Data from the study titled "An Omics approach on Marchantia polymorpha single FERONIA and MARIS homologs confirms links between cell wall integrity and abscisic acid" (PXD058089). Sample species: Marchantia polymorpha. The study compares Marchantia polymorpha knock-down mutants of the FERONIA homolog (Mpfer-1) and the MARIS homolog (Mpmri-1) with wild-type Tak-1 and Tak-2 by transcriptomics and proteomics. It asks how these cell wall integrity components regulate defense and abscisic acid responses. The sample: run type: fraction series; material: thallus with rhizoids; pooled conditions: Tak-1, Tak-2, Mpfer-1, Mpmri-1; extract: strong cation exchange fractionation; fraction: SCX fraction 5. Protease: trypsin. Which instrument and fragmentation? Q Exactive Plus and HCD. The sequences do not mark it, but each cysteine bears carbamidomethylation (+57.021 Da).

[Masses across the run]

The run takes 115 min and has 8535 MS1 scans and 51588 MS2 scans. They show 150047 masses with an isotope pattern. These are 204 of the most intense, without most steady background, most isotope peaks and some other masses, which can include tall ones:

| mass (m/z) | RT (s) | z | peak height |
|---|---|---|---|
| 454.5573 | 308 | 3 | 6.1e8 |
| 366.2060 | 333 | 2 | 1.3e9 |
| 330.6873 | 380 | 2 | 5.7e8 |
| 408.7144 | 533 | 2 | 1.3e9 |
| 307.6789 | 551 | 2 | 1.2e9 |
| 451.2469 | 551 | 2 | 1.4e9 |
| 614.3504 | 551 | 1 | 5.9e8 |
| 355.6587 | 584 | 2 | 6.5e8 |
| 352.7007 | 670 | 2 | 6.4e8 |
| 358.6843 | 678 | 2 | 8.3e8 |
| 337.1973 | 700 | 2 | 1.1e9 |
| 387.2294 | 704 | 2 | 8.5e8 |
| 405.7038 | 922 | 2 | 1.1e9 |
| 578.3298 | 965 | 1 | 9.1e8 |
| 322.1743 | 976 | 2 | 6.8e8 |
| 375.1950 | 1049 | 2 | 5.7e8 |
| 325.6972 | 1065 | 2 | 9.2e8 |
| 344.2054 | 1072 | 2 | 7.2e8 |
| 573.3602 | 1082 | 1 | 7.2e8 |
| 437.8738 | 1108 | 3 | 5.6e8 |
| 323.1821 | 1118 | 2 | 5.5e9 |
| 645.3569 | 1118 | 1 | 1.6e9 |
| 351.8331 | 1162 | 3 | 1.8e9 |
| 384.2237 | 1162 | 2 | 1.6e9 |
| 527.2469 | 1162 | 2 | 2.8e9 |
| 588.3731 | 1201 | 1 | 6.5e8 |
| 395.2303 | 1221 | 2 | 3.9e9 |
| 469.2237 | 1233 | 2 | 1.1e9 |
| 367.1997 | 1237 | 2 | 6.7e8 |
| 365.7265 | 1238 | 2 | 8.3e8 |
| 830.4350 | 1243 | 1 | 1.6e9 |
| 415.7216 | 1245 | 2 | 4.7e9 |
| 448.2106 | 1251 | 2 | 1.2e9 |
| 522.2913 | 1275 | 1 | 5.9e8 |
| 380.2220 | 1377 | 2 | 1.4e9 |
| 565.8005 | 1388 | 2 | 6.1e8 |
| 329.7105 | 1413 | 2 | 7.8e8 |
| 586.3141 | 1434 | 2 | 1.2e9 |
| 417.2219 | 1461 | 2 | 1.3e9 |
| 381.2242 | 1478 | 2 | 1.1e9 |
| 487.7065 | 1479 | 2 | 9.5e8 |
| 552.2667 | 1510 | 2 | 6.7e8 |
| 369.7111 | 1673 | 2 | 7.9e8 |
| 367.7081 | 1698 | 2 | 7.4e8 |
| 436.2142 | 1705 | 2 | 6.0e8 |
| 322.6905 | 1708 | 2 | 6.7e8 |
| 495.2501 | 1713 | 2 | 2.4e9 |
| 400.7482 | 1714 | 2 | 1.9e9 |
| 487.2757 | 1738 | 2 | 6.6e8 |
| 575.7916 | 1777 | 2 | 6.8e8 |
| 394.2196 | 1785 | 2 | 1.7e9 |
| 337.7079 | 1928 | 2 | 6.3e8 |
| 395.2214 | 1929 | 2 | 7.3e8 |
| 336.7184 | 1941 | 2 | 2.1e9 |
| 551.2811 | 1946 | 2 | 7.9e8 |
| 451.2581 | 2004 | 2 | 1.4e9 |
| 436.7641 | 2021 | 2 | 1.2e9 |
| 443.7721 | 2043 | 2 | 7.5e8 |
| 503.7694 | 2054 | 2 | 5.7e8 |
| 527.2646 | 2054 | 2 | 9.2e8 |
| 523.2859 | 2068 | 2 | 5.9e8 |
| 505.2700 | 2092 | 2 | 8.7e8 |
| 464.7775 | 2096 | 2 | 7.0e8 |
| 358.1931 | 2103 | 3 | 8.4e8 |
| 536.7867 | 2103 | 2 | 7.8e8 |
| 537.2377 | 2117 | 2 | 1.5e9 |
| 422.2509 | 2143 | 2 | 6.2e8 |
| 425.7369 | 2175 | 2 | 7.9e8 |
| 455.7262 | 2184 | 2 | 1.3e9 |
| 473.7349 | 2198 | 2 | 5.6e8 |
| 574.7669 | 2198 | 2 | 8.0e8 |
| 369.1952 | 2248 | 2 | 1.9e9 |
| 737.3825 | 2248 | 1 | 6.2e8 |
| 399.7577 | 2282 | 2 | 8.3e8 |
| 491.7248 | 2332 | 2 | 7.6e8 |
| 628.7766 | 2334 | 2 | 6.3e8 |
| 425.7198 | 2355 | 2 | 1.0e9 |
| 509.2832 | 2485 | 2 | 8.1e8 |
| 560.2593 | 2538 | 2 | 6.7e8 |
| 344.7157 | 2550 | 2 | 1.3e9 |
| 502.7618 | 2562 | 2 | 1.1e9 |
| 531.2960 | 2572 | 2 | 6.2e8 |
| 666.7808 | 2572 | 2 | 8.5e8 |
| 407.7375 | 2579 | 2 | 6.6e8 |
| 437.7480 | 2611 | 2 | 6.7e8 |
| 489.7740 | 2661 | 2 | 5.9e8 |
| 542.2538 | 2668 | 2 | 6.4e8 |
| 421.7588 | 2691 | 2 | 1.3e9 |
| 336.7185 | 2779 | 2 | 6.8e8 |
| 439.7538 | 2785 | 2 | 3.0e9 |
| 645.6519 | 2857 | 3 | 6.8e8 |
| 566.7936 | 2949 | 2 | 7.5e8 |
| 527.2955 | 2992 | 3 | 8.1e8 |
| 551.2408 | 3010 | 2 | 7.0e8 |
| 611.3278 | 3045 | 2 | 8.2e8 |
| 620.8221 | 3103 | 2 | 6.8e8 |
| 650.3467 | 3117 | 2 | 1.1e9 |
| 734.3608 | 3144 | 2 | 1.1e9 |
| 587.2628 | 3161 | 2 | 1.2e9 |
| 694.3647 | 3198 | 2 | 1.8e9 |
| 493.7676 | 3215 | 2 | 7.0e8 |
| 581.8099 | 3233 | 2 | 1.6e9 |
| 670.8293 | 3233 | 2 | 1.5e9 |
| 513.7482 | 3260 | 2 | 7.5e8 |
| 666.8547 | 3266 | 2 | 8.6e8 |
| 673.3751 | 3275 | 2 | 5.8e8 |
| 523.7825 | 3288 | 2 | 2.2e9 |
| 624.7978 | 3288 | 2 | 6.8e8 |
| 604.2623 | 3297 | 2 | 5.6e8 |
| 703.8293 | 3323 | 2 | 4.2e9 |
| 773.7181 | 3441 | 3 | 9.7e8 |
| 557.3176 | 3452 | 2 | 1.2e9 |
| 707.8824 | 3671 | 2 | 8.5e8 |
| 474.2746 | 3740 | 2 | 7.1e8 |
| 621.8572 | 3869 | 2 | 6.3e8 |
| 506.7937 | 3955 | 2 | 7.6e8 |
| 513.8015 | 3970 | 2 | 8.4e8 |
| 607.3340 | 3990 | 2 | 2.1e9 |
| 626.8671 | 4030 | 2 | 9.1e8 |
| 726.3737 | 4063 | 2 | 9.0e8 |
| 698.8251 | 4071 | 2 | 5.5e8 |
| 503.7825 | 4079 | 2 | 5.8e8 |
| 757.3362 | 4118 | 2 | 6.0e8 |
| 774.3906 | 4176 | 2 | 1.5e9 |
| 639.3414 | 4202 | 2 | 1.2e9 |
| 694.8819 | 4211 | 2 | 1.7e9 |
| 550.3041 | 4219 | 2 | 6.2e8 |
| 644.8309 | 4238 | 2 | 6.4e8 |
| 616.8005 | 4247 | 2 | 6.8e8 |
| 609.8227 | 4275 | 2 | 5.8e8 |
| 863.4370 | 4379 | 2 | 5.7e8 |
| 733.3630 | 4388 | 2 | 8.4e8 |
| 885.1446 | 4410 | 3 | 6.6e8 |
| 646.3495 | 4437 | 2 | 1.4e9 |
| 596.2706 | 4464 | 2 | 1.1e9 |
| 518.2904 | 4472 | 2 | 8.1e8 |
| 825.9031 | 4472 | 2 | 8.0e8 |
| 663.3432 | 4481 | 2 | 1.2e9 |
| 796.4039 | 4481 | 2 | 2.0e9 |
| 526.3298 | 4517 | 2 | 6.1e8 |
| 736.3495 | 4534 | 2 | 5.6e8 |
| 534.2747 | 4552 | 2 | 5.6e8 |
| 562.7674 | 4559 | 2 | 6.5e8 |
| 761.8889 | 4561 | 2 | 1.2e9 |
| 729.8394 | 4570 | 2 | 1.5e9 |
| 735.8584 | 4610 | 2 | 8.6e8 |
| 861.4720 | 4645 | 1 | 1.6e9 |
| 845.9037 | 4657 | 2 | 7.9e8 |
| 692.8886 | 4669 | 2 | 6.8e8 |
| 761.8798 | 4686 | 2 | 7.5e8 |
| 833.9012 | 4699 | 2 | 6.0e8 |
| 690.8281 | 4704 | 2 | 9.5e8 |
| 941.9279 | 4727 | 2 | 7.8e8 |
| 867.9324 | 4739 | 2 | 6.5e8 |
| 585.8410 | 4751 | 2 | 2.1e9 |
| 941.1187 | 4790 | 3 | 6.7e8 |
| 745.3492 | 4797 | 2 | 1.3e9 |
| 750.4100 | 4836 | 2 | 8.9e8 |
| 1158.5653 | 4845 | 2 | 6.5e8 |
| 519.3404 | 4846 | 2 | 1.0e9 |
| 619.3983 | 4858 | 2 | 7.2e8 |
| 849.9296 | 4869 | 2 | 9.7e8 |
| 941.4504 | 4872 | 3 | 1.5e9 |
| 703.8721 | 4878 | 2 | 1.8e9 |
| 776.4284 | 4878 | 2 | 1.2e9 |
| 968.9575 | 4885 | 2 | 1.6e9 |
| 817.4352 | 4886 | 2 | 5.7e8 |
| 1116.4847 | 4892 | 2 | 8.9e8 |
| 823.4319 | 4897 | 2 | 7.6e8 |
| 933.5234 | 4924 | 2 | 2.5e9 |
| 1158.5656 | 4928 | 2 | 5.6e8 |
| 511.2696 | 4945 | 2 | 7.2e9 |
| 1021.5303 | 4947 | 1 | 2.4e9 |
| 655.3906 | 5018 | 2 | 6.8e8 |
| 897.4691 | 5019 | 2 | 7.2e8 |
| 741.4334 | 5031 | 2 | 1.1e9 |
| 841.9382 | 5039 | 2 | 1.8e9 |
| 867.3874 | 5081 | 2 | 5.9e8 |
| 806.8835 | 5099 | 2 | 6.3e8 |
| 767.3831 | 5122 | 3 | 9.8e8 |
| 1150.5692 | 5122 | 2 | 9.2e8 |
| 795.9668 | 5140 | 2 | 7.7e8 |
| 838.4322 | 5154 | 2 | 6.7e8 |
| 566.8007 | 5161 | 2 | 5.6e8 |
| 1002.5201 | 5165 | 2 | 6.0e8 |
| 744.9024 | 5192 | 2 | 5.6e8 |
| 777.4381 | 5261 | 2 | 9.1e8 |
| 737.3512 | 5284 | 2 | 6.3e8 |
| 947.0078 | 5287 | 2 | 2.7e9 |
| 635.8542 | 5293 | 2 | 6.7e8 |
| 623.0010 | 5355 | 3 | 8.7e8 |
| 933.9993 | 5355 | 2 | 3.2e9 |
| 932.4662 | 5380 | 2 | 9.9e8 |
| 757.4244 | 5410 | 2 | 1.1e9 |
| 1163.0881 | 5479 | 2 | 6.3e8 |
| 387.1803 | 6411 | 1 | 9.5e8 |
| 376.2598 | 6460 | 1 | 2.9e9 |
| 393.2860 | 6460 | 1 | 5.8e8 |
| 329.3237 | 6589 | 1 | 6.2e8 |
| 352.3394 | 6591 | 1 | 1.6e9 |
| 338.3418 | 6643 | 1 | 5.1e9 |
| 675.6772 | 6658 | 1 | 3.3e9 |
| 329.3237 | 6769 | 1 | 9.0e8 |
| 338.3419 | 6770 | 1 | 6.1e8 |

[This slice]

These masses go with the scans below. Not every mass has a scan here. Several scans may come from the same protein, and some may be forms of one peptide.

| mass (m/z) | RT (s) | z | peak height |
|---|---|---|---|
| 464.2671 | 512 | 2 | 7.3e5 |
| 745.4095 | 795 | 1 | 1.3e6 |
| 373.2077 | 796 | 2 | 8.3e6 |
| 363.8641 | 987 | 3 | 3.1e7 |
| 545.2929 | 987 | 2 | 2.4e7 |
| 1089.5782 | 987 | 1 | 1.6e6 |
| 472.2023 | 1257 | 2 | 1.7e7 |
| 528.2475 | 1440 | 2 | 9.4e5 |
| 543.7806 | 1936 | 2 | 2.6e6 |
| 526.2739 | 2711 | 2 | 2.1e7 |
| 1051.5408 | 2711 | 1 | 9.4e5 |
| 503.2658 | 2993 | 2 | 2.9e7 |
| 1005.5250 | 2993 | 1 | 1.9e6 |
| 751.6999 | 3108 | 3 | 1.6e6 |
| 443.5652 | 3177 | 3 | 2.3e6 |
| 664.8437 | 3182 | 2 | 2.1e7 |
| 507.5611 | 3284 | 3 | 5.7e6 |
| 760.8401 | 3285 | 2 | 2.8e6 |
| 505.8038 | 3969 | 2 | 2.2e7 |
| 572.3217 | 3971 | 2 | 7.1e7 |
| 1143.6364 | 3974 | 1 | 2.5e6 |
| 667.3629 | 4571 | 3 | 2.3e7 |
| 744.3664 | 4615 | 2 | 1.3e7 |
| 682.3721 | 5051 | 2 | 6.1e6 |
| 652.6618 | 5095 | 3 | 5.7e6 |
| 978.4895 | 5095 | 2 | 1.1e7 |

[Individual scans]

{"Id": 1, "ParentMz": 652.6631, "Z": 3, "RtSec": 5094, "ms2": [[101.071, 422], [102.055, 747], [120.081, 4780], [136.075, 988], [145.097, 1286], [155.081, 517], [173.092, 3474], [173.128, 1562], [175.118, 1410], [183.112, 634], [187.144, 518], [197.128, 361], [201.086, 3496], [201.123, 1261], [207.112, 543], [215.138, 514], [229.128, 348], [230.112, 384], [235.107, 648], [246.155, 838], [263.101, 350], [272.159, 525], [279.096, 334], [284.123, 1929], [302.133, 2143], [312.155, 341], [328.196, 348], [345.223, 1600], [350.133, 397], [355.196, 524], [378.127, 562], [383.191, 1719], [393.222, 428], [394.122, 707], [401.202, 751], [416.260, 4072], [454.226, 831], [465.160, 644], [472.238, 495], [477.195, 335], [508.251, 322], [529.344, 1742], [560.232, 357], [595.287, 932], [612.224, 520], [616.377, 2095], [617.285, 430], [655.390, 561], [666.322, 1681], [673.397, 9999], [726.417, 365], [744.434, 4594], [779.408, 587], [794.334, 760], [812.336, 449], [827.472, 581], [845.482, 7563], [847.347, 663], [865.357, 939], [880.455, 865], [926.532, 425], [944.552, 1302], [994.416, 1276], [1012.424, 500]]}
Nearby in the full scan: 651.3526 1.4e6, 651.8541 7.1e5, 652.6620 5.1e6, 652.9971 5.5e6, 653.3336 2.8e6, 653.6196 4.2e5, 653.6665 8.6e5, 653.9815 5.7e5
Assigned peaks:
175.12 → y1
246.16 → y2
345.22 → y3
416.26 → y4
529.34 → y5
616.38 → y6
673.40 → y7
744.43 → y8
845.48 → y9
944.55 → y10
201.09 → b2
302.13 → b3
401.20 → b4
472.24 → b5
865.36 → b8
1012.42 → b9
229.13 → y2-NH3
328.20 → y3-NH3
655.39 → y7-H2O
726.42 → y8-H2O
827.47 → y9-H2O
926.53 → y10-H2O
284.12 → b3-H2O
383.19 → b4-H2O
454.23 → b5-H2O
617.29 → b6-H2O
847.35 → b8-H2O
994.42 → b9-H2O
173.09 → a2
173.13 → int(TV-CO)
183.11 → int(TV-H2O)
201.12 → int(TV)
207.11 → int(AY-CO)
230.11 → int(TAG)
235.11 → int(AY)
263.10 → int(DF)
272.16 → int(TVA)
279.10 → int(YD)
350.13 → int(AYD)
378.13 → int(DDF)
394.12 → int(YDD)
465.16 → int(AYDD)
477.20 → int(DDFV)
102.06 → imm(E)
120.08 → imm(F)
136.08 → imm(Y)
Possible sequences:
1) AETVAYDDFVTAGSLAVAR: high, 99%
Protein: Obg-like ATPase 1 (Mp_5g18300, A0AAF6BJP4)

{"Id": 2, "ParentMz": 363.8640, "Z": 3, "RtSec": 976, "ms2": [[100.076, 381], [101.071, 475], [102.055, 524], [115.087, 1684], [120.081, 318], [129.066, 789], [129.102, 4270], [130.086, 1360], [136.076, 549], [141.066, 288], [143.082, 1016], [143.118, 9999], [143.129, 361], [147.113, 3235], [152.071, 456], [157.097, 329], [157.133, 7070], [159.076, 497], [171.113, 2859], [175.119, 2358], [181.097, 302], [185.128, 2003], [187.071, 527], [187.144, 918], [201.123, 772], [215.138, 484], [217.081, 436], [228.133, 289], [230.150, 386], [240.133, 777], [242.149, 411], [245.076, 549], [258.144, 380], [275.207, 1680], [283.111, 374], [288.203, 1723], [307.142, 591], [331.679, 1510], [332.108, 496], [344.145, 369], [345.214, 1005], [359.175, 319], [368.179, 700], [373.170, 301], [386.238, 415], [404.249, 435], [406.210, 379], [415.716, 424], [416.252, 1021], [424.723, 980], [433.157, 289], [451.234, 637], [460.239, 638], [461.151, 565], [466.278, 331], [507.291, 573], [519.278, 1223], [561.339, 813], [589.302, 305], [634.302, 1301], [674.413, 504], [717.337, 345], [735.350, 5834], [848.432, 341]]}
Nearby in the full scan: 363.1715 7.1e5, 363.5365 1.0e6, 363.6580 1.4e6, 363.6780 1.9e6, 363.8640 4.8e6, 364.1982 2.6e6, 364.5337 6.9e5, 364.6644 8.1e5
Assigned peaks:
147.11 → y1
275.21 → y2
404.25 → y3
519.28 → y4
634.30 → y5
735.35 → y6
368.18 → y6^2
848.43 → y7
424.72 → y7^2
460.24 → y8^2
171.11 → b2
242.15 → b3
129.10 → y1-H2O
130.09 → y1-NH3
386.24 → y3-H2O
717.34 → y6-H2O
359.18 → y6-H2O^2
415.72 → y7-H2O^2
451.23 → y8-H2O^2
143.12 → a2
157.13 → int(AL-CO)
185.13 → int(AL)
187.14 → int(LT-CO)
215.14 → int(LT)
217.08 → int(TD)
230.15 → int(EK-CO)
240.13 → int(EK-H2O)
245.08 → int(DE)
258.14 → int(EK)
332.11 → int(TDD)
373.17 → int(DEK)
461.15 → int(TDDE)
102.06 → imm(E)
Possible sequences:
1) AVALTDDEKK: high, 99%
Protein: Obg-like ATPase 1 (Mp_5g18300, A0AAF6BJP4)

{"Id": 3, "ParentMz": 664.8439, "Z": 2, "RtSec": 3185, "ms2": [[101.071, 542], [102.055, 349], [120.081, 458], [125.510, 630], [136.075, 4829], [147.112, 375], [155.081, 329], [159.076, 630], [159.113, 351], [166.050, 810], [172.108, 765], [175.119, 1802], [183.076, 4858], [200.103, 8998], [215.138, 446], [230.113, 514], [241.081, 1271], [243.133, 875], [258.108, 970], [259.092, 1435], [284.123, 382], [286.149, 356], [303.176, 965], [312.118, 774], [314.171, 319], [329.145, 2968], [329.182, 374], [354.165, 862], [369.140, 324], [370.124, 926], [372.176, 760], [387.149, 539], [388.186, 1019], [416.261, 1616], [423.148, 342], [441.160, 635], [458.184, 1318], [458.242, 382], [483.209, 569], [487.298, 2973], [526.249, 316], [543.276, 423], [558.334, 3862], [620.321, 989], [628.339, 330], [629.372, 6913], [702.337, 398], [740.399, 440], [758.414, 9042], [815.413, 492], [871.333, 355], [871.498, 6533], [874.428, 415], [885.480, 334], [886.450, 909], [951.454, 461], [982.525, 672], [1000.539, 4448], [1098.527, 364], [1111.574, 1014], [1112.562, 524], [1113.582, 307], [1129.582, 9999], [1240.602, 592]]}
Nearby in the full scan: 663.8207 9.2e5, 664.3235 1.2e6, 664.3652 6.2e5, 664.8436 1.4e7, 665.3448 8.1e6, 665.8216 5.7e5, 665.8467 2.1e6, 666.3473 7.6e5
Assigned peaks:
175.12 → y1
303.18 → y2
416.26 → y3
487.30 → y4
558.33 → y5
629.37 → y6
758.41 → y7
871.50 → y8
1000.54 → y9
1129.58 → y10
200.10 → b2
329.15 → b3
458.18 → b4
286.15 → y2-NH3
740.40 → y7-H2O
982.53 → y9-H2O
1111.57 → y10-H2O
1112.56 → y10-NH3
620.32 → y11-H2O^2
183.08 → b2-NH3
312.12 → b3-NH3
441.16 → b4-NH3
172.11 → a2
215.14 → int(EL-CO)
230.11 → int(QE-CO)
241.08 → int(EE-H2O)
243.13 → int(EL)
258.11 → int(QE)
259.09 → int(EE)
314.17 → int(LEA)
354.17 → int(EEL-H2O)
369.14 → int(QEE-H2O)
372.18 → int(EEL)
387.15 → int(QEE)
101.07 → imm(Q)
102.06 → imm(E)
Possible sequences:
1) AQEELEAAALQR: high, 99%
Protein: Obg-like ATPase 1 (Mp_5g18300, A0AAF6BJP4)

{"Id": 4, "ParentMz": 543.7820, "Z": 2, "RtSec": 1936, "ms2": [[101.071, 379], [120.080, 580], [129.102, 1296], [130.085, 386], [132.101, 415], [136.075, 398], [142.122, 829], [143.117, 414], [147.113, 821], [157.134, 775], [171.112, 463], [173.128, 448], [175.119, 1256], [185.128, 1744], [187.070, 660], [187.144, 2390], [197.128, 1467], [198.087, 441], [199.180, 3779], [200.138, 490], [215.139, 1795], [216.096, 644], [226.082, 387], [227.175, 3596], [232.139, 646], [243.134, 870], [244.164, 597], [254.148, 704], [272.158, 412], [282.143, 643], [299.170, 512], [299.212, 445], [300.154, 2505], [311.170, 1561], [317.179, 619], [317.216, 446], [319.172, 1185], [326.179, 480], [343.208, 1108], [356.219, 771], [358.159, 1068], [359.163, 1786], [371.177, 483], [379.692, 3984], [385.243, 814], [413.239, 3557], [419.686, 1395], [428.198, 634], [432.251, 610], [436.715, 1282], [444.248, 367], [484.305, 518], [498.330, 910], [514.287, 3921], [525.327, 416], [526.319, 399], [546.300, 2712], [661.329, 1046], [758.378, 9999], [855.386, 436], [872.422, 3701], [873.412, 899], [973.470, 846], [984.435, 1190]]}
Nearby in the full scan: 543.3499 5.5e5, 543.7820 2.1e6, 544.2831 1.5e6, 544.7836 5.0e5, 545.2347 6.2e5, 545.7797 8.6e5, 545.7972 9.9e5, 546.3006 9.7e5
Assigned peaks:
175.12 → y1
232.14 → y2
319.17 → y3
432.25 → y4
546.30 → y5
661.33 → y6
758.38 → y7
379.69 → y7^2
872.42 → y8
436.72 → y8^2
973.47 → y9
215.14 → b2
371.18 → y7-NH3^2
428.20 → y8-NH3^2
197.13 → b2-H2O
311.17 → b3-H2O
187.14 → a2
198.09 → int(TN-H2O)
216.10 → int(TN)
Possible sequences:
1) LTNPDNLSGR: high, 99%
Protein: Protein SDA1 (Mp_5g17670, A0AAF6BJF2)

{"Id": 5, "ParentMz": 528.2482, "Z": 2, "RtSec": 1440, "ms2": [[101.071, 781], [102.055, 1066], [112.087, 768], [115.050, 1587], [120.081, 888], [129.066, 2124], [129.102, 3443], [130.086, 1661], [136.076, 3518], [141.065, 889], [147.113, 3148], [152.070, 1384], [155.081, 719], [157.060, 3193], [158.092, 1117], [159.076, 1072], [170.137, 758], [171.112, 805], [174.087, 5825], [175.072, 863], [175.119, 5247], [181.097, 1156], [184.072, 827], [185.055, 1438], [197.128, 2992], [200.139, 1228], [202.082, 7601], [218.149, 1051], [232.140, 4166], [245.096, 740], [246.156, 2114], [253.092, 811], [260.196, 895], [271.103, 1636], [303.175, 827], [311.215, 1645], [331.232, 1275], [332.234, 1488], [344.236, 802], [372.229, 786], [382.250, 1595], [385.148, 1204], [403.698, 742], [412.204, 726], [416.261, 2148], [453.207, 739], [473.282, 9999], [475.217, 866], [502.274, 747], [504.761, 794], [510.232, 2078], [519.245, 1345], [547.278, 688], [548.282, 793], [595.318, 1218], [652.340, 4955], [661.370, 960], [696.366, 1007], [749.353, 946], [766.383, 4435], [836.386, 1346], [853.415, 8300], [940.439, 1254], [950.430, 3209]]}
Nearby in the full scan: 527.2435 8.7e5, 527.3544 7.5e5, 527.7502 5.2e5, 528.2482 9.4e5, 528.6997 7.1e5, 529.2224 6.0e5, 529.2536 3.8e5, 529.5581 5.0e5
Assigned peaks: -
Possible sequences: unidentified

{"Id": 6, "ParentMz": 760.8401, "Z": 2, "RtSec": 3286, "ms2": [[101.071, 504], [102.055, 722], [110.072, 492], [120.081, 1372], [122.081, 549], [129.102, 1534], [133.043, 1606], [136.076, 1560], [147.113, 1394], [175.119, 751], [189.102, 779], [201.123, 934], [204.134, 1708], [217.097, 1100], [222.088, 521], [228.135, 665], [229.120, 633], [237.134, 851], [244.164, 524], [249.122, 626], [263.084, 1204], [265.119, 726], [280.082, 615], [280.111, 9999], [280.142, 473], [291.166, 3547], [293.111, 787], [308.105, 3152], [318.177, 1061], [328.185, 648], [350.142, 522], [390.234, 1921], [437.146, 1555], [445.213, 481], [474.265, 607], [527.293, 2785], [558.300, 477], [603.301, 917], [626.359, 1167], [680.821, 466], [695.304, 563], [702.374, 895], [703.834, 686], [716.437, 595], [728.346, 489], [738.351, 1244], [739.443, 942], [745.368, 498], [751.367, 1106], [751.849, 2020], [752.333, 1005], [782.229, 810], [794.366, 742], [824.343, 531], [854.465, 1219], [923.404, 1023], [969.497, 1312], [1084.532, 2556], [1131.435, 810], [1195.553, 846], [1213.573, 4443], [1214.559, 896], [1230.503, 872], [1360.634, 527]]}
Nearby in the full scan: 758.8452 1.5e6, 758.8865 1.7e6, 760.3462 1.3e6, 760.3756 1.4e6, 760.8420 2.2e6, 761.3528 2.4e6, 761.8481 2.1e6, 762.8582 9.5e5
Assigned peaks:
147.11 → y1
204.13 → y2
291.17 → y3
390.23 → y4
527.29 → y5
626.36 → y6
739.44 → y7
854.47 → y8
969.50 → y9
1084.53 → y10
1213.57 → y11
1360.63 → y12
680.82 → y12^2
308.11 → b2
437.15 → b3
782.23 → b6
1131.44 → b9
1230.50 → b10
129.10 → y1-H2O
1195.55 → y11-H2O
133.04 → a1
280.11 → a2
752.33 → precursor-NH3^2
201.12 → int(DI-CO)
229.12 → int(DI)
237.13 → int(VH)
328.19 → int(DIV)
102.06 → imm(E)
110.07 → imm(H)
120.08 → imm(F)
Possible sequences:
1) CFEDDDIVHVSGK: high, 99%
Protein: Obg-like ATPase 1 (Mp_5g18300, A0AAF6BJP4)

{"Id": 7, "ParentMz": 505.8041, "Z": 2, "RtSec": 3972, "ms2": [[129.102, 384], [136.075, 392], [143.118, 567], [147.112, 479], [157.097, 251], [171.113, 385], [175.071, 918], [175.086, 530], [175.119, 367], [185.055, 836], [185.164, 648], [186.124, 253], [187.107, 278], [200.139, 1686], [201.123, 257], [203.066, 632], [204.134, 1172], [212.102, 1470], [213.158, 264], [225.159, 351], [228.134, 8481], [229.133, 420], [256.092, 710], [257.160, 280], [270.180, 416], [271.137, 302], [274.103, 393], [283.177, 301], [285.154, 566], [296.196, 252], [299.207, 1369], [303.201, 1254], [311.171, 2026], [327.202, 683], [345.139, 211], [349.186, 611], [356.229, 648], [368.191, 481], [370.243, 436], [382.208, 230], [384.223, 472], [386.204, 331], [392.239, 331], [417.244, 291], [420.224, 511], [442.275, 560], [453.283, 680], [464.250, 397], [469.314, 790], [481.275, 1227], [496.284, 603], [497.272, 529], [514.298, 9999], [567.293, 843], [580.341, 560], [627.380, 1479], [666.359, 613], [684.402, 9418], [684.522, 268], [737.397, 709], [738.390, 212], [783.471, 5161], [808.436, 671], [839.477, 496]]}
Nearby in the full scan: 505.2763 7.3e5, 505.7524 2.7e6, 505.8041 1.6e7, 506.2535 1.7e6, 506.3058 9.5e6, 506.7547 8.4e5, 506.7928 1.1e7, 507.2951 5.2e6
Assigned peaks:
147.11 → y1
204.13 → y2
303.20 → y3
417.24 → y4
514.30 → y5
627.38 → y6
684.40 → y7
783.47 → y8
392.24 → y8^2
228.13 → b3
327.20 → b4
384.22 → b5
129.10 → y1-H2O
186.12 → y2-H2O
187.11 → y2-NH3
497.27 → y5-NH3
200.14 → a3
299.21 → a4
356.23 → a5
143.12 → int(GI-CO)
157.10 → int(VG)
171.11 → int(GI)
185.16 → int(IV-CO)
212.10 → int(PN)
213.16 → int(IV)
270.18 → int(GIV)
271.14 → int(NVG)
311.17 → int(PNV)
368.19 → int(PNVG)
382.21 → int(GLPN)
Possible sequences:
1) GGIVGLPNVGK: high, 99%
Protein: Obg-like ATPase 1 (Mp_5g18300, A0AAF6BJP4)

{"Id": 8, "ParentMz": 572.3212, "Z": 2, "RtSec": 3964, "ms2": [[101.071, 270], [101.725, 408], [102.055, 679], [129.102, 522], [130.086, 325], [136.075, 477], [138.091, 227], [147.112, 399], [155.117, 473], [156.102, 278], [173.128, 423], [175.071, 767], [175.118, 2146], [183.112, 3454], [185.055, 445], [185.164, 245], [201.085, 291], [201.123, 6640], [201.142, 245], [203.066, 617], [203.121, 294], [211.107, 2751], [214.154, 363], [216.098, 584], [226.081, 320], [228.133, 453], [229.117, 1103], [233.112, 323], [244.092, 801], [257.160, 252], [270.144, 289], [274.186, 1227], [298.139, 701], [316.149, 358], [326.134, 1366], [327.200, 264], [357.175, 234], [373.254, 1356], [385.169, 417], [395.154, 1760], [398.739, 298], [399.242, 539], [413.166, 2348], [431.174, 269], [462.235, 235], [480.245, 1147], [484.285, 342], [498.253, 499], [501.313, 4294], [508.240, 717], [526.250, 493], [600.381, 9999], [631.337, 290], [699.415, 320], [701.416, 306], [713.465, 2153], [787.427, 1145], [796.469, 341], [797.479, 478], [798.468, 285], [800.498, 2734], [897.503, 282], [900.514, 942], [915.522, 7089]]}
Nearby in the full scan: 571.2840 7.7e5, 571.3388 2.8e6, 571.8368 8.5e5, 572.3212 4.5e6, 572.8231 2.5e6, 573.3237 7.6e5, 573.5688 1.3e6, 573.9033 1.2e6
Assigned peaks:
175.12 → y1
274.19 → y2
373.25 → y3
501.31 → y4
600.38 → y5
713.47 → y6
800.50 → y7
915.52 → y8
229.12 → b2
431.17 → b4
257.16 → y2-NH3
484.29 → y4-NH3
211.11 → b2-H2O
326.13 → b3-H2O
413.17 → b4-H2O
526.25 → b5-H2O
102.06 → a1
201.12 → a2
316.15 → a3
175.07 → int(DS-CO)
185.06 → int(DS-H2O)
203.07 → int(DS)
228.13 → int(VQ)
327.20 → int(VQV)
101.07 → imm(Q)
Possible sequences:
1) EVDSIVQVVR: high, 99%
Protein: Obg-like ATPase 1 (Mp_5g18300, A0AAF6BJP4)

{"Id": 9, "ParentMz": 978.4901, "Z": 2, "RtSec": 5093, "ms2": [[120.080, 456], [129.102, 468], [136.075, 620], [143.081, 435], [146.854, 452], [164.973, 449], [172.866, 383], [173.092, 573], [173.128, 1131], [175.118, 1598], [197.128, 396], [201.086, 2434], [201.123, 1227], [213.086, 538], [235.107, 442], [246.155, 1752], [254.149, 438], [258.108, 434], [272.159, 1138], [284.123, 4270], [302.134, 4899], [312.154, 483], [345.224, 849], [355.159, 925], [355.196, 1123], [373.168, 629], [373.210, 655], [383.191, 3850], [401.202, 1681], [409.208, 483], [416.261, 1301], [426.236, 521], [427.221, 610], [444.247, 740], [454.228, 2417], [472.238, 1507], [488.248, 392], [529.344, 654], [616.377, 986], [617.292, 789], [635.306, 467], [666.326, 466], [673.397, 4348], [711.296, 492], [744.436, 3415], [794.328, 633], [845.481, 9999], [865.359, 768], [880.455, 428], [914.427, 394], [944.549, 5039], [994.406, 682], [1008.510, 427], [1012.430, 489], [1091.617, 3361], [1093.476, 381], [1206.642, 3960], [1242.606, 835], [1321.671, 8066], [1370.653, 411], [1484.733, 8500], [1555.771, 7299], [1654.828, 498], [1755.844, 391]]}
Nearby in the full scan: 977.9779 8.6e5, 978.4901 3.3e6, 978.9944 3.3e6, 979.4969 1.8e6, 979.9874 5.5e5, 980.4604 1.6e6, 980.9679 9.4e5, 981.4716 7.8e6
Same neutral mass as scan 1, in a different charge state and at about the same time. Shared peaks include scan 1's y3, y4, y5, y6, y7, y8, y9 and y10.
Assigned peaks:
175.12 → y1
246.16 → y2
345.22 → y3
416.26 → y4
529.34 → y5
616.38 → y6
673.40 → y7
744.44 → y8
845.48 → y9
944.55 → y10
1091.62 → y11
1206.64 → y12
1321.67 → y13
1484.73 → y14
1555.77 → y15
1654.83 → y16
201.09 → b2
302.13 → b3
401.20 → b4
472.24 → b5
635.31 → b6
865.36 → b8
1012.43 → b9
284.12 → b3-H2O
383.19 → b4-H2O
454.23 → b5-H2O
617.29 → b6-H2O
994.41 → b9-H2O
1093.48 → b10-H2O
173.09 → a2
373.21 → a4
444.25 → a5
173.13 → int(TV-CO)
201.12 → int(TV)
235.11 → int(AY)
254.15 → int(TVA-H2O)
272.16 → int(TVA)
120.08 → imm(F)
136.08 → imm(Y)
Possible sequences:
1) AETVAYDDFVTAGSLAVAR: high, 99%
Protein: Obg-like ATPase 1 (Mp_5g18300, A0AAF6BJP4)

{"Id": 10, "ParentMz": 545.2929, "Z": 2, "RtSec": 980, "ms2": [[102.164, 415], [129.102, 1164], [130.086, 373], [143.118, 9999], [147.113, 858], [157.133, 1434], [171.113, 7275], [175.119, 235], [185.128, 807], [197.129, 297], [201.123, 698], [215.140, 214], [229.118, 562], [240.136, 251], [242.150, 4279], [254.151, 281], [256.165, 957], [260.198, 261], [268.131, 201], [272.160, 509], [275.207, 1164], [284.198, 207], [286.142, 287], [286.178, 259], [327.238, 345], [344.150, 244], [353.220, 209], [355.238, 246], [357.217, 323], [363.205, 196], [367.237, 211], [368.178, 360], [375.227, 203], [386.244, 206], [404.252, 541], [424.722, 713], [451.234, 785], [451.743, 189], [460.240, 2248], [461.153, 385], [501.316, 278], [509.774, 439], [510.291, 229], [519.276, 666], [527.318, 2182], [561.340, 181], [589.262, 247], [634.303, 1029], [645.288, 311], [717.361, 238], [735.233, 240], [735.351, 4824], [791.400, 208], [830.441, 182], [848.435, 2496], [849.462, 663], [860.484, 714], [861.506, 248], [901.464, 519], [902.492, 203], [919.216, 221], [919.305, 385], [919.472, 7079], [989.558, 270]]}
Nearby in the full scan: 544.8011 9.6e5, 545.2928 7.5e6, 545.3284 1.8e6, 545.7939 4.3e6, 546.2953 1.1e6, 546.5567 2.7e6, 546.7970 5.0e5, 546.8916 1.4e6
The same neutral mass as scan 2, in a different charge state and at about the same time. The peaks in common include scan 2's y3, y4, y5, y6, y6^2, y7, y7^2 and y8^2.
Assigned peaks:
147.11 → y1
275.21 → y2
404.25 → y3
519.28 → y4
634.30 → y5
735.35 → y6
368.18 → y6^2
848.44 → y7
424.72 → y7^2
919.47 → y8
460.24 → y8^2
509.77 → y9^2
171.11 → b2
242.15 → b3
129.10 → y1-H2O
130.09 → y1-NH3
901.46 → y8-H2O
451.23 → y8-H2O^2
143.12 → a2
157.13 → int(AL-CO)
185.13 → int(AL)
197.13 → int(LT-H2O)
215.14 → int(LT)
284.20 → int(VAL)
286.18 → int(ALT)
461.15 → int(TDDE)
Possible sequences:
1) AVALTDDEKK: high, 99%
Protein: Obg-like ATPase 1 (Mp_5g18300, A0AAF6BJP4)

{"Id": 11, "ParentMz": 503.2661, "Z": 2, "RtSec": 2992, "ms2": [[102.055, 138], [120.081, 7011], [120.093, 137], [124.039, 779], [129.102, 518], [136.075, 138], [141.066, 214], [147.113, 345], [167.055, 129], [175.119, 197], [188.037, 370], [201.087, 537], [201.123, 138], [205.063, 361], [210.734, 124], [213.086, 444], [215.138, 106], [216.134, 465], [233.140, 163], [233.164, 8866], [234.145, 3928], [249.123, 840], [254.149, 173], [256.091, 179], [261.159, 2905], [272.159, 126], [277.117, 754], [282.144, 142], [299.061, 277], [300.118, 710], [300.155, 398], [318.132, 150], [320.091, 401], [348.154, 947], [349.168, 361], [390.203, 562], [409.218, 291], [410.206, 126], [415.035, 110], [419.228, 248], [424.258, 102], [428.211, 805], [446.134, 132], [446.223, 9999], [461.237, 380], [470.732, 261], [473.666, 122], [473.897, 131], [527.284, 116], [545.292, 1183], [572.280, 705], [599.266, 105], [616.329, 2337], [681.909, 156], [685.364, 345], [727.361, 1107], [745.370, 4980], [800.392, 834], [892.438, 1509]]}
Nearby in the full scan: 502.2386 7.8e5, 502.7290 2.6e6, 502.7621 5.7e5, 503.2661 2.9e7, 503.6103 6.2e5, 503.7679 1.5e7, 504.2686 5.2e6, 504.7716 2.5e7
Assigned peaks:
147.11 → y1
234.15 → y2
349.17 → y3
446.22 → y4
545.29 → y5
616.33 → y6
745.37 → y7
892.44 → y8
261.16 → b2
390.20 → b3
461.24 → b4
129.10 → y1-H2O
216.13 → y2-H2O
428.21 → y4-H2O
527.28 → y5-H2O
300.16 → y6-NH3^2
727.36 → y7-H2O
233.16 → a2
201.09 → int(EA)
213.09 → int(PD)
249.12 → int(FE-CO)
277.12 → int(FE)
300.12 → int(PDS)
348.15 → int(FEA)
102.06 → imm(E)
120.08 → imm(F)
Possible sequences:
1) LFEAVPDSK: high, 99%
Protein: Fe-S metabolism associated domain-containing protein (Mp_7g18130, A0AAF6C0Z7)

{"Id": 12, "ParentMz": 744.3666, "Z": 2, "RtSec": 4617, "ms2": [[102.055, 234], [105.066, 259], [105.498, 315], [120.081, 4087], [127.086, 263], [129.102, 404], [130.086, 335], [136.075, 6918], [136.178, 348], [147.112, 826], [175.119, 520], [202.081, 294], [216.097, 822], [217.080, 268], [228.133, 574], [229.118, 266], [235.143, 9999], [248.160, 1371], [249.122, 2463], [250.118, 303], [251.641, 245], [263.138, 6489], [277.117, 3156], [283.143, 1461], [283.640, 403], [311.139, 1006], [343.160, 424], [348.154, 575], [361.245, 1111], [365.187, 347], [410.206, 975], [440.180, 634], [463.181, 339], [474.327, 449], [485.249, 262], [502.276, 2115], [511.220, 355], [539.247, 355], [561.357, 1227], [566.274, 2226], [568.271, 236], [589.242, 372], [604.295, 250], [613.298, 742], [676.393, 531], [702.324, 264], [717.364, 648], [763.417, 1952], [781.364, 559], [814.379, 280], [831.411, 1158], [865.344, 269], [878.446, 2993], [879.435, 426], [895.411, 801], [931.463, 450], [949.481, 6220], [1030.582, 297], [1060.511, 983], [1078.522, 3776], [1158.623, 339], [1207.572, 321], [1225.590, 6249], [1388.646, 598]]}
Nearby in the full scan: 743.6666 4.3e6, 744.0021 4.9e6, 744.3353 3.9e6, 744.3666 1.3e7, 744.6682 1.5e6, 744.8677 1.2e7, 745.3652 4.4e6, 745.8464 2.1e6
Assigned peaks:
147.11 → y1
248.16 → y2
361.25 → y3
474.33 → y4
561.36 → y5
763.42 → y7
878.45 → y8
949.48 → y9
1078.52 → y10
1225.59 → y11
613.30 → y11^2
1388.65 → y12
263.14 → b2
410.21 → b3
539.25 → b4
129.10 → y1-H2O
130.09 → y1-NH3
931.46 → y9-H2O
1060.51 → y10-H2O
1207.57 → y11-H2O
604.30 → y11-H2O^2
235.14 → a2
249.12 → int(FE-CO)
277.12 → int(FE)
283.14 → int(YF-CO)
311.14 → int(YF)
348.15 → int(FEA)
440.18 → int(YFE)
463.18 → int(FEAD)
511.22 → int(YFEA)
102.06 → imm(E)
120.08 → imm(F)
136.08 → imm(Y)
Possible sequences:
1) VYFEADSDSLLTK: high, 99%
Protein: Fe-S metabolism associated domain-containing protein (Mp_7g18130, A0AAF6C0Z7)

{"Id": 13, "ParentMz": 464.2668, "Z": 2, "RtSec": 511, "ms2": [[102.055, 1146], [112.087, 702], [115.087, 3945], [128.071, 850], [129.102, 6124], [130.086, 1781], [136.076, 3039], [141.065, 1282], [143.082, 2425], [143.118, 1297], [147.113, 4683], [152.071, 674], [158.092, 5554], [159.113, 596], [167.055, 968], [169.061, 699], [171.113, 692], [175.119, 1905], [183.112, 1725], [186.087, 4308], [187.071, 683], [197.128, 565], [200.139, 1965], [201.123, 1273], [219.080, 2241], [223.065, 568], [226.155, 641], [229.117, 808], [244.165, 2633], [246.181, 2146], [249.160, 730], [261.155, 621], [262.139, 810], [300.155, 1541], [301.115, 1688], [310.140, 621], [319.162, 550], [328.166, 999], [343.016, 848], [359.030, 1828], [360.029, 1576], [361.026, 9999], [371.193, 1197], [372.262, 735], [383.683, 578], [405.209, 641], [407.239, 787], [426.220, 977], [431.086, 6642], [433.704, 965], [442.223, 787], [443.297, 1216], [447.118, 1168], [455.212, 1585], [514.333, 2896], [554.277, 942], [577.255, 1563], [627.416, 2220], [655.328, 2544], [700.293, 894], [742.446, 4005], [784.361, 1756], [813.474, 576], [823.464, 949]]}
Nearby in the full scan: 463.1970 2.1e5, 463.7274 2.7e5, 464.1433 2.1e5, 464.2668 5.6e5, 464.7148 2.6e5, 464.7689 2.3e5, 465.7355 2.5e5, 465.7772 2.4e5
Assigned peaks:
147.11 → y1
244.17 → y2
372.26 → y3
443.30 → y4
514.33 → y5
627.42 → y6
742.45 → y7
813.47 → y8
407.24 → y8^2
186.09 → b2
301.12 → b3
129.10 → y1-H2O
130.09 → y1-NH3
226.16 → y2-H2O
249.16 → y5-NH3^2
169.06 → b2-NH3
158.09 → a2
300.16 → int(ADL)
371.19 → int(ADLA)
Possible sequences:
1) NADLAAKPK: high, 99%
Protein: Protein SDA1 (Mp_5g17670, A0AAF6BJF2)

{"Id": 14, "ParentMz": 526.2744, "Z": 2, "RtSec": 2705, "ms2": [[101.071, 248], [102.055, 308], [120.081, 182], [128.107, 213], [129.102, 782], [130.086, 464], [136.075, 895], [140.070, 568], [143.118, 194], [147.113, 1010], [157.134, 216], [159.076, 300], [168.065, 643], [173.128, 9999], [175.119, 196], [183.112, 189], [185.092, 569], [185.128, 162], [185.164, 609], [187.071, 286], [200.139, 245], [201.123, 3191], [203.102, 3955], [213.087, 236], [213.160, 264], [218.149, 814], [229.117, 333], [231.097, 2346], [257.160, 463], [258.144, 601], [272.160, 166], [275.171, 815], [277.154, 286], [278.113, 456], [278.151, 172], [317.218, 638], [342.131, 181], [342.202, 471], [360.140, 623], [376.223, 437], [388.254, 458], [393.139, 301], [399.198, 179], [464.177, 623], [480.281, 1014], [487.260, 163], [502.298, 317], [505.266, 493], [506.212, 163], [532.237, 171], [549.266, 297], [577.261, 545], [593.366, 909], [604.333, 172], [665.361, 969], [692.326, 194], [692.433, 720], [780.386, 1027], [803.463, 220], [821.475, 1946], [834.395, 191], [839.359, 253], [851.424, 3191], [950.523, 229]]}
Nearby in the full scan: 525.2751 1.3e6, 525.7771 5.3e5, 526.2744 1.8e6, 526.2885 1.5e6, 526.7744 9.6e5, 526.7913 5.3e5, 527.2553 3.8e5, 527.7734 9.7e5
Assigned peaks:
147.11 → y1
275.17 → y2
388.25 → y3
502.30 → y4
665.36 → y5
780.39 → y6
851.42 → y7
201.12 → b2
272.16 → b3
129.10 → y1-H2O
130.09 → y1-NH3
257.16 → y2-H2O
258.14 → y2-NH3
834.40 → y7-NH3
183.11 → b2-H2O
532.24 → b5-H2O
173.13 → a2
157.13 → int(LA-CO)
159.08 → int(AD-CO)
185.13 → int(LA)
187.07 → int(AD)
278.11 → int(YN)
393.14 → int(DYN)
464.18 → int(ADYN)
101.07 → imm(Q)
136.08 → imm(Y)
Possible sequences:
1) SLADYNIQK: high, 99%
Protein: Polyubiquitin (AXG93_3817s1290, A0A176W2Y8)
Probable second peptide in the scan: TEEVIYVAK (2+), giving y2 218.15, b2 231.10, y3 317.22, b3 360.14, y4 480.28, y5 593.37, y6 692.43, y7 821.48, y8 950.52

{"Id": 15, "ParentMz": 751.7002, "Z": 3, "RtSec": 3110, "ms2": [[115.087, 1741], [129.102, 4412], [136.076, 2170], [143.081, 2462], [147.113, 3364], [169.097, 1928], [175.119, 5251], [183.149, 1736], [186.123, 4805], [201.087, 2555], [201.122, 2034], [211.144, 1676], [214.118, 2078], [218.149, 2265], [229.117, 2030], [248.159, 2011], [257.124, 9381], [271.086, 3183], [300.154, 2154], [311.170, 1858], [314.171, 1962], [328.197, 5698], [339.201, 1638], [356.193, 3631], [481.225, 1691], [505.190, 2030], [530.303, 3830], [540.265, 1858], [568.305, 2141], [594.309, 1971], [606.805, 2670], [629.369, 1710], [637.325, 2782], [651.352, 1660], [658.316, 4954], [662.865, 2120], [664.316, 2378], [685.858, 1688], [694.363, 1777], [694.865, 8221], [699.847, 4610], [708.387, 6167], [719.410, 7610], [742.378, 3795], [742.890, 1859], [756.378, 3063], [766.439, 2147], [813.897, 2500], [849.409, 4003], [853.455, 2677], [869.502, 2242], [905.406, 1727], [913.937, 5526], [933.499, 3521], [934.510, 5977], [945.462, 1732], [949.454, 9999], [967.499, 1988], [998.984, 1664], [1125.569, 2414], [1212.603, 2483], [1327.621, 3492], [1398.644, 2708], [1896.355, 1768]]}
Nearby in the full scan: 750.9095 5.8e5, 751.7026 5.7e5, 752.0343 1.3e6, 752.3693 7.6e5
Assigned peaks:
175.12 → y1
530.30 → y4
629.37 → y5
766.44 → y6
853.46 → y7
967.50 → y8
1125.57 → y10
1212.60 → y11
606.81 → y11^2
1327.62 → y12
664.32 → y12^2
699.85 → y13^2
756.38 → y14^2
813.90 → y15^2
849.41 → y16^2
913.94 → y17^2
949.45 → y18^2
998.98 → y19^2
143.08 → b2
257.12 → b3
356.19 → b4
905.41 → y17-NH3^2
115.09 → a2
328.20 → a4
186.12 → int(NV-CO)
201.09 → int(AE)
201.12 → int(DL-CO)
214.12 → int(NV)
229.12 → int(DL)
300.15 → int(VAE)
Possible sequences:
1) AANVAEADLADSSANSHVQQVR: high, 99%
Protein: Obg-like ATPase 1 (Mp_5g18300, A0AAF6BJP4)

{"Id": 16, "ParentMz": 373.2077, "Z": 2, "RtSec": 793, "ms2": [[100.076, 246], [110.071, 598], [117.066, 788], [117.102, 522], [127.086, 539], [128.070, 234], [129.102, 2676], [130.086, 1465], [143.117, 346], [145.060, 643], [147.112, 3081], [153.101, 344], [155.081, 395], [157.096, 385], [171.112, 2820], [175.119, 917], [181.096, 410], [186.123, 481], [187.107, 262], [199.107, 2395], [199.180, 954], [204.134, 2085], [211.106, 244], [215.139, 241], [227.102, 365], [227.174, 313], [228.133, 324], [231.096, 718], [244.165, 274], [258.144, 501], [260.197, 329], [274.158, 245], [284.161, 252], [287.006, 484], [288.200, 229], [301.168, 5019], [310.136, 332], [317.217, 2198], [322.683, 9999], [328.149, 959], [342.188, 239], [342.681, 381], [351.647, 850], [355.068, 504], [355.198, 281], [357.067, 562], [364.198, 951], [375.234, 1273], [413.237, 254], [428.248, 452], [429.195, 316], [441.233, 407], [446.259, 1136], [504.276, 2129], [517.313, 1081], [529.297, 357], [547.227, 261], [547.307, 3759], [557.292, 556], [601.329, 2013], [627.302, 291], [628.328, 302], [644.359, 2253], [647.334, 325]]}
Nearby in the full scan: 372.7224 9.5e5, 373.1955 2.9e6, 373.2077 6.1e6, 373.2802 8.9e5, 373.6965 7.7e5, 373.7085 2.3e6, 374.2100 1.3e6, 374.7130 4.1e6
Assigned peaks:
147.11 → y1
204.13 → y2
317.22 → y3
446.26 → y4
547.31 → y5
274.16 → y5^2
644.36 → y6
322.68 → y6^2
199.11 → b2
429.20 → b4
129.10 → y1-H2O
130.09 → y1-NH3
186.12 → y2-H2O
187.11 → y2-NH3
428.25 → y4-H2O
529.30 → y5-H2O
181.10 → b2-H2O
171.11 → a2
364.20 → precursor-H2O^2
231.10 → int(TE)
310.14 → int(PTE-H2O)
328.15 → int(PTE)
441.23 → int(PTEI)
Possible sequences:
1) TPTEIGK: high, 99%
Protein: Fe-S metabolism associated domain-containing protein (Mp_7g18130, A0AAF6C0Z7)

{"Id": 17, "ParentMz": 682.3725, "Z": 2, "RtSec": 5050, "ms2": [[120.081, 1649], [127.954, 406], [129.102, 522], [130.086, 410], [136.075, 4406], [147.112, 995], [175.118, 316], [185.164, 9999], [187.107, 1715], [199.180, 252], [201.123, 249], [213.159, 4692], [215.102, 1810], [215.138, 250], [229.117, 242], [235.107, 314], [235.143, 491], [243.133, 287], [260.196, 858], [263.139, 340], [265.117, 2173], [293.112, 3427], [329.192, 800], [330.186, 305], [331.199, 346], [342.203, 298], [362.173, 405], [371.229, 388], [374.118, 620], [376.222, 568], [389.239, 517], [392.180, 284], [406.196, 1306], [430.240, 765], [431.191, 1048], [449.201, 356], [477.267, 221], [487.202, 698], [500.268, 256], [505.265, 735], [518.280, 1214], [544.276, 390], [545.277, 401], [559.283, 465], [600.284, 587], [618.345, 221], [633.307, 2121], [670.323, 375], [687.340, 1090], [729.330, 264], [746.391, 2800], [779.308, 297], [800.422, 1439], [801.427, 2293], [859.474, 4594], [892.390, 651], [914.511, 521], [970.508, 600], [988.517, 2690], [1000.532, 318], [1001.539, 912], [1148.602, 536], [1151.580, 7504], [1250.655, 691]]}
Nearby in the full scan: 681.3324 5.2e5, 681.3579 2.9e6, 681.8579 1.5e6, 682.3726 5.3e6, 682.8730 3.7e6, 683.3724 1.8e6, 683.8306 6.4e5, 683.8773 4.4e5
Assigned peaks:
147.11 → y1
260.20 → y2
389.24 → y3
518.28 → y4
633.31 → y5
746.39 → y6
859.47 → y7
430.24 → y7^2
988.52 → y8
1151.58 → y9
1250.66 → y10
213.16 → b2
376.22 → b3
505.27 → b4
618.35 → b5
129.10 → y1-H2O
130.09 → y1-NH3
371.23 → y3-H2O
500.27 → y4-H2O
970.51 → y8-H2O
185.16 → a2
477.27 → a4
201.12 → int(LD-CO)
215.14 → int(EL-CO)
229.12 → int(LD)
235.14 → int(VY-CO)
243.13 → int(EL)
263.14 → int(VY)
265.12 → int(YE-CO)
293.11 → int(YE)
342.20 → int(LLD)
374.12 → int(DEE)
392.18 → int(VYE)
406.20 → int(YEL)
487.20 → int(LDEE)
136.08 → imm(Y)
Possible sequences:
1) LVYELLDEEIK: high, 99%
Protein: Fe-S metabolism associated domain-containing protein (Mp_7g18130, A0AAF6C0Z7)

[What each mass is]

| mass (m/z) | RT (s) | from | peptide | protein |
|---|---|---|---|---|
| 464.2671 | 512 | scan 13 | NADLAAKPK | Protein SDA1 (A0AAF6BJF2) |
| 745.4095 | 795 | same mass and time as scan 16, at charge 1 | TPTEIGK | Fe-S metabolism associated domain-containing protein (A0AAF6C0Z7) |
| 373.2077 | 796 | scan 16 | TPTEIGK | Fe-S metabolism associated domain-containing protein (A0AAF6C0Z7) |
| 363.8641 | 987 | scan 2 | AVALTDDEKK | Obg-like ATPase 1 (A0AAF6BJP4) |
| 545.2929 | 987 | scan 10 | AVALTDDEKK | Obg-like ATPase 1 (A0AAF6BJP4) |
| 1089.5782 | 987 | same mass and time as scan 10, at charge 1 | AVALTDDEKK | Obg-like ATPase 1 (A0AAF6BJP4) |
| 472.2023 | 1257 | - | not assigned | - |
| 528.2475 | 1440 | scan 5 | not assigned | - |
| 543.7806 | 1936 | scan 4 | LTNPDNLSGR | Protein SDA1 (A0AAF6BJF2) |
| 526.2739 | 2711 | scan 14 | SLADYNIQK | Polyubiquitin (A0A176W2Y8) |
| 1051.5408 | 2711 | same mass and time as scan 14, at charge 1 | SLADYNIQK | Polyubiquitin (A0A176W2Y8) |
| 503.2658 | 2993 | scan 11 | LFEAVPDSK | Fe-S metabolism associated domain-containing protein (A0AAF6C0Z7) |
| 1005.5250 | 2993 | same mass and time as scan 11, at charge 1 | LFEAVPDSK | Fe-S metabolism associated domain-containing protein (A0AAF6C0Z7) |
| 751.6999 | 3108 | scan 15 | AANVAEADLADSSANSHVQQVR | Obg-like ATPase 1 (A0AAF6BJP4) |
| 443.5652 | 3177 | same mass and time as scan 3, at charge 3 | AQEELEAAALQR | Obg-like ATPase 1 (A0AAF6BJP4) |
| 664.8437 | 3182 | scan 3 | AQEELEAAALQR | Obg-like ATPase 1 (A0AAF6BJP4) |
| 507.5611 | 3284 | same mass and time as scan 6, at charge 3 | CFEDDDIVHVSGK | Obg-like ATPase 1 (A0AAF6BJP4) |
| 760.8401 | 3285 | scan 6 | CFEDDDIVHVSGK | Obg-like ATPase 1 (A0AAF6BJP4) |
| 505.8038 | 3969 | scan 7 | GGIVGLPNVGK | Obg-like ATPase 1 (A0AAF6BJP4) |
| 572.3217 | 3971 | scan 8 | EVDSIVQVVR | Obg-like ATPase 1 (A0AAF6BJP4) |
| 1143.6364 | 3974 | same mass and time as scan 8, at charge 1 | EVDSIVQVVR | Obg-like ATPase 1 (A0AAF6BJP4) |
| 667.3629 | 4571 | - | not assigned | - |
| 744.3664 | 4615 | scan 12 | VYFEADSDSLLTK | Fe-S metabolism associated domain-containing protein (A0AAF6C0Z7) |
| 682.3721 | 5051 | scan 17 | LVYELLDEEIK | Fe-S metabolism associated domain-containing protein (A0AAF6C0Z7) |
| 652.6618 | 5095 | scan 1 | AETVAYDDFVTAGSLAVAR | Obg-like ATPase 1 (A0AAF6BJP4) |
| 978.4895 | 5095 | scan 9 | AETVAYDDFVTAGSLAVAR | Obg-like ATPase 1 (A0AAF6BJP4) |

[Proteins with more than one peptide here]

- Scans 1, 2, 3, 6, 7, 8, 9, 10 and 15: 7 peptides of Obg-like ATPase 1 (Mp_5g18300, A0AAF6BJP4). These scans cover residues 65-75, 157-179, 220-231, 244-253, 269-290 and 386-404 of its 430 residues.
- Scans 4 and 13: 2 peptides of Protein SDA1 (Mp_5g17670, A0AAF6BJF2). These scans cover residues 485-493 and 693-702 of its 795 residues.
- Scans 11, 12, 16 and 17: 4 peptides of Fe-S metabolism associated domain-containing protein (Mp_7g18130, A0AAF6C0Z7). These scans cover residues 108-116, 162-174, 345-355 and 367-373 of its 373 residues.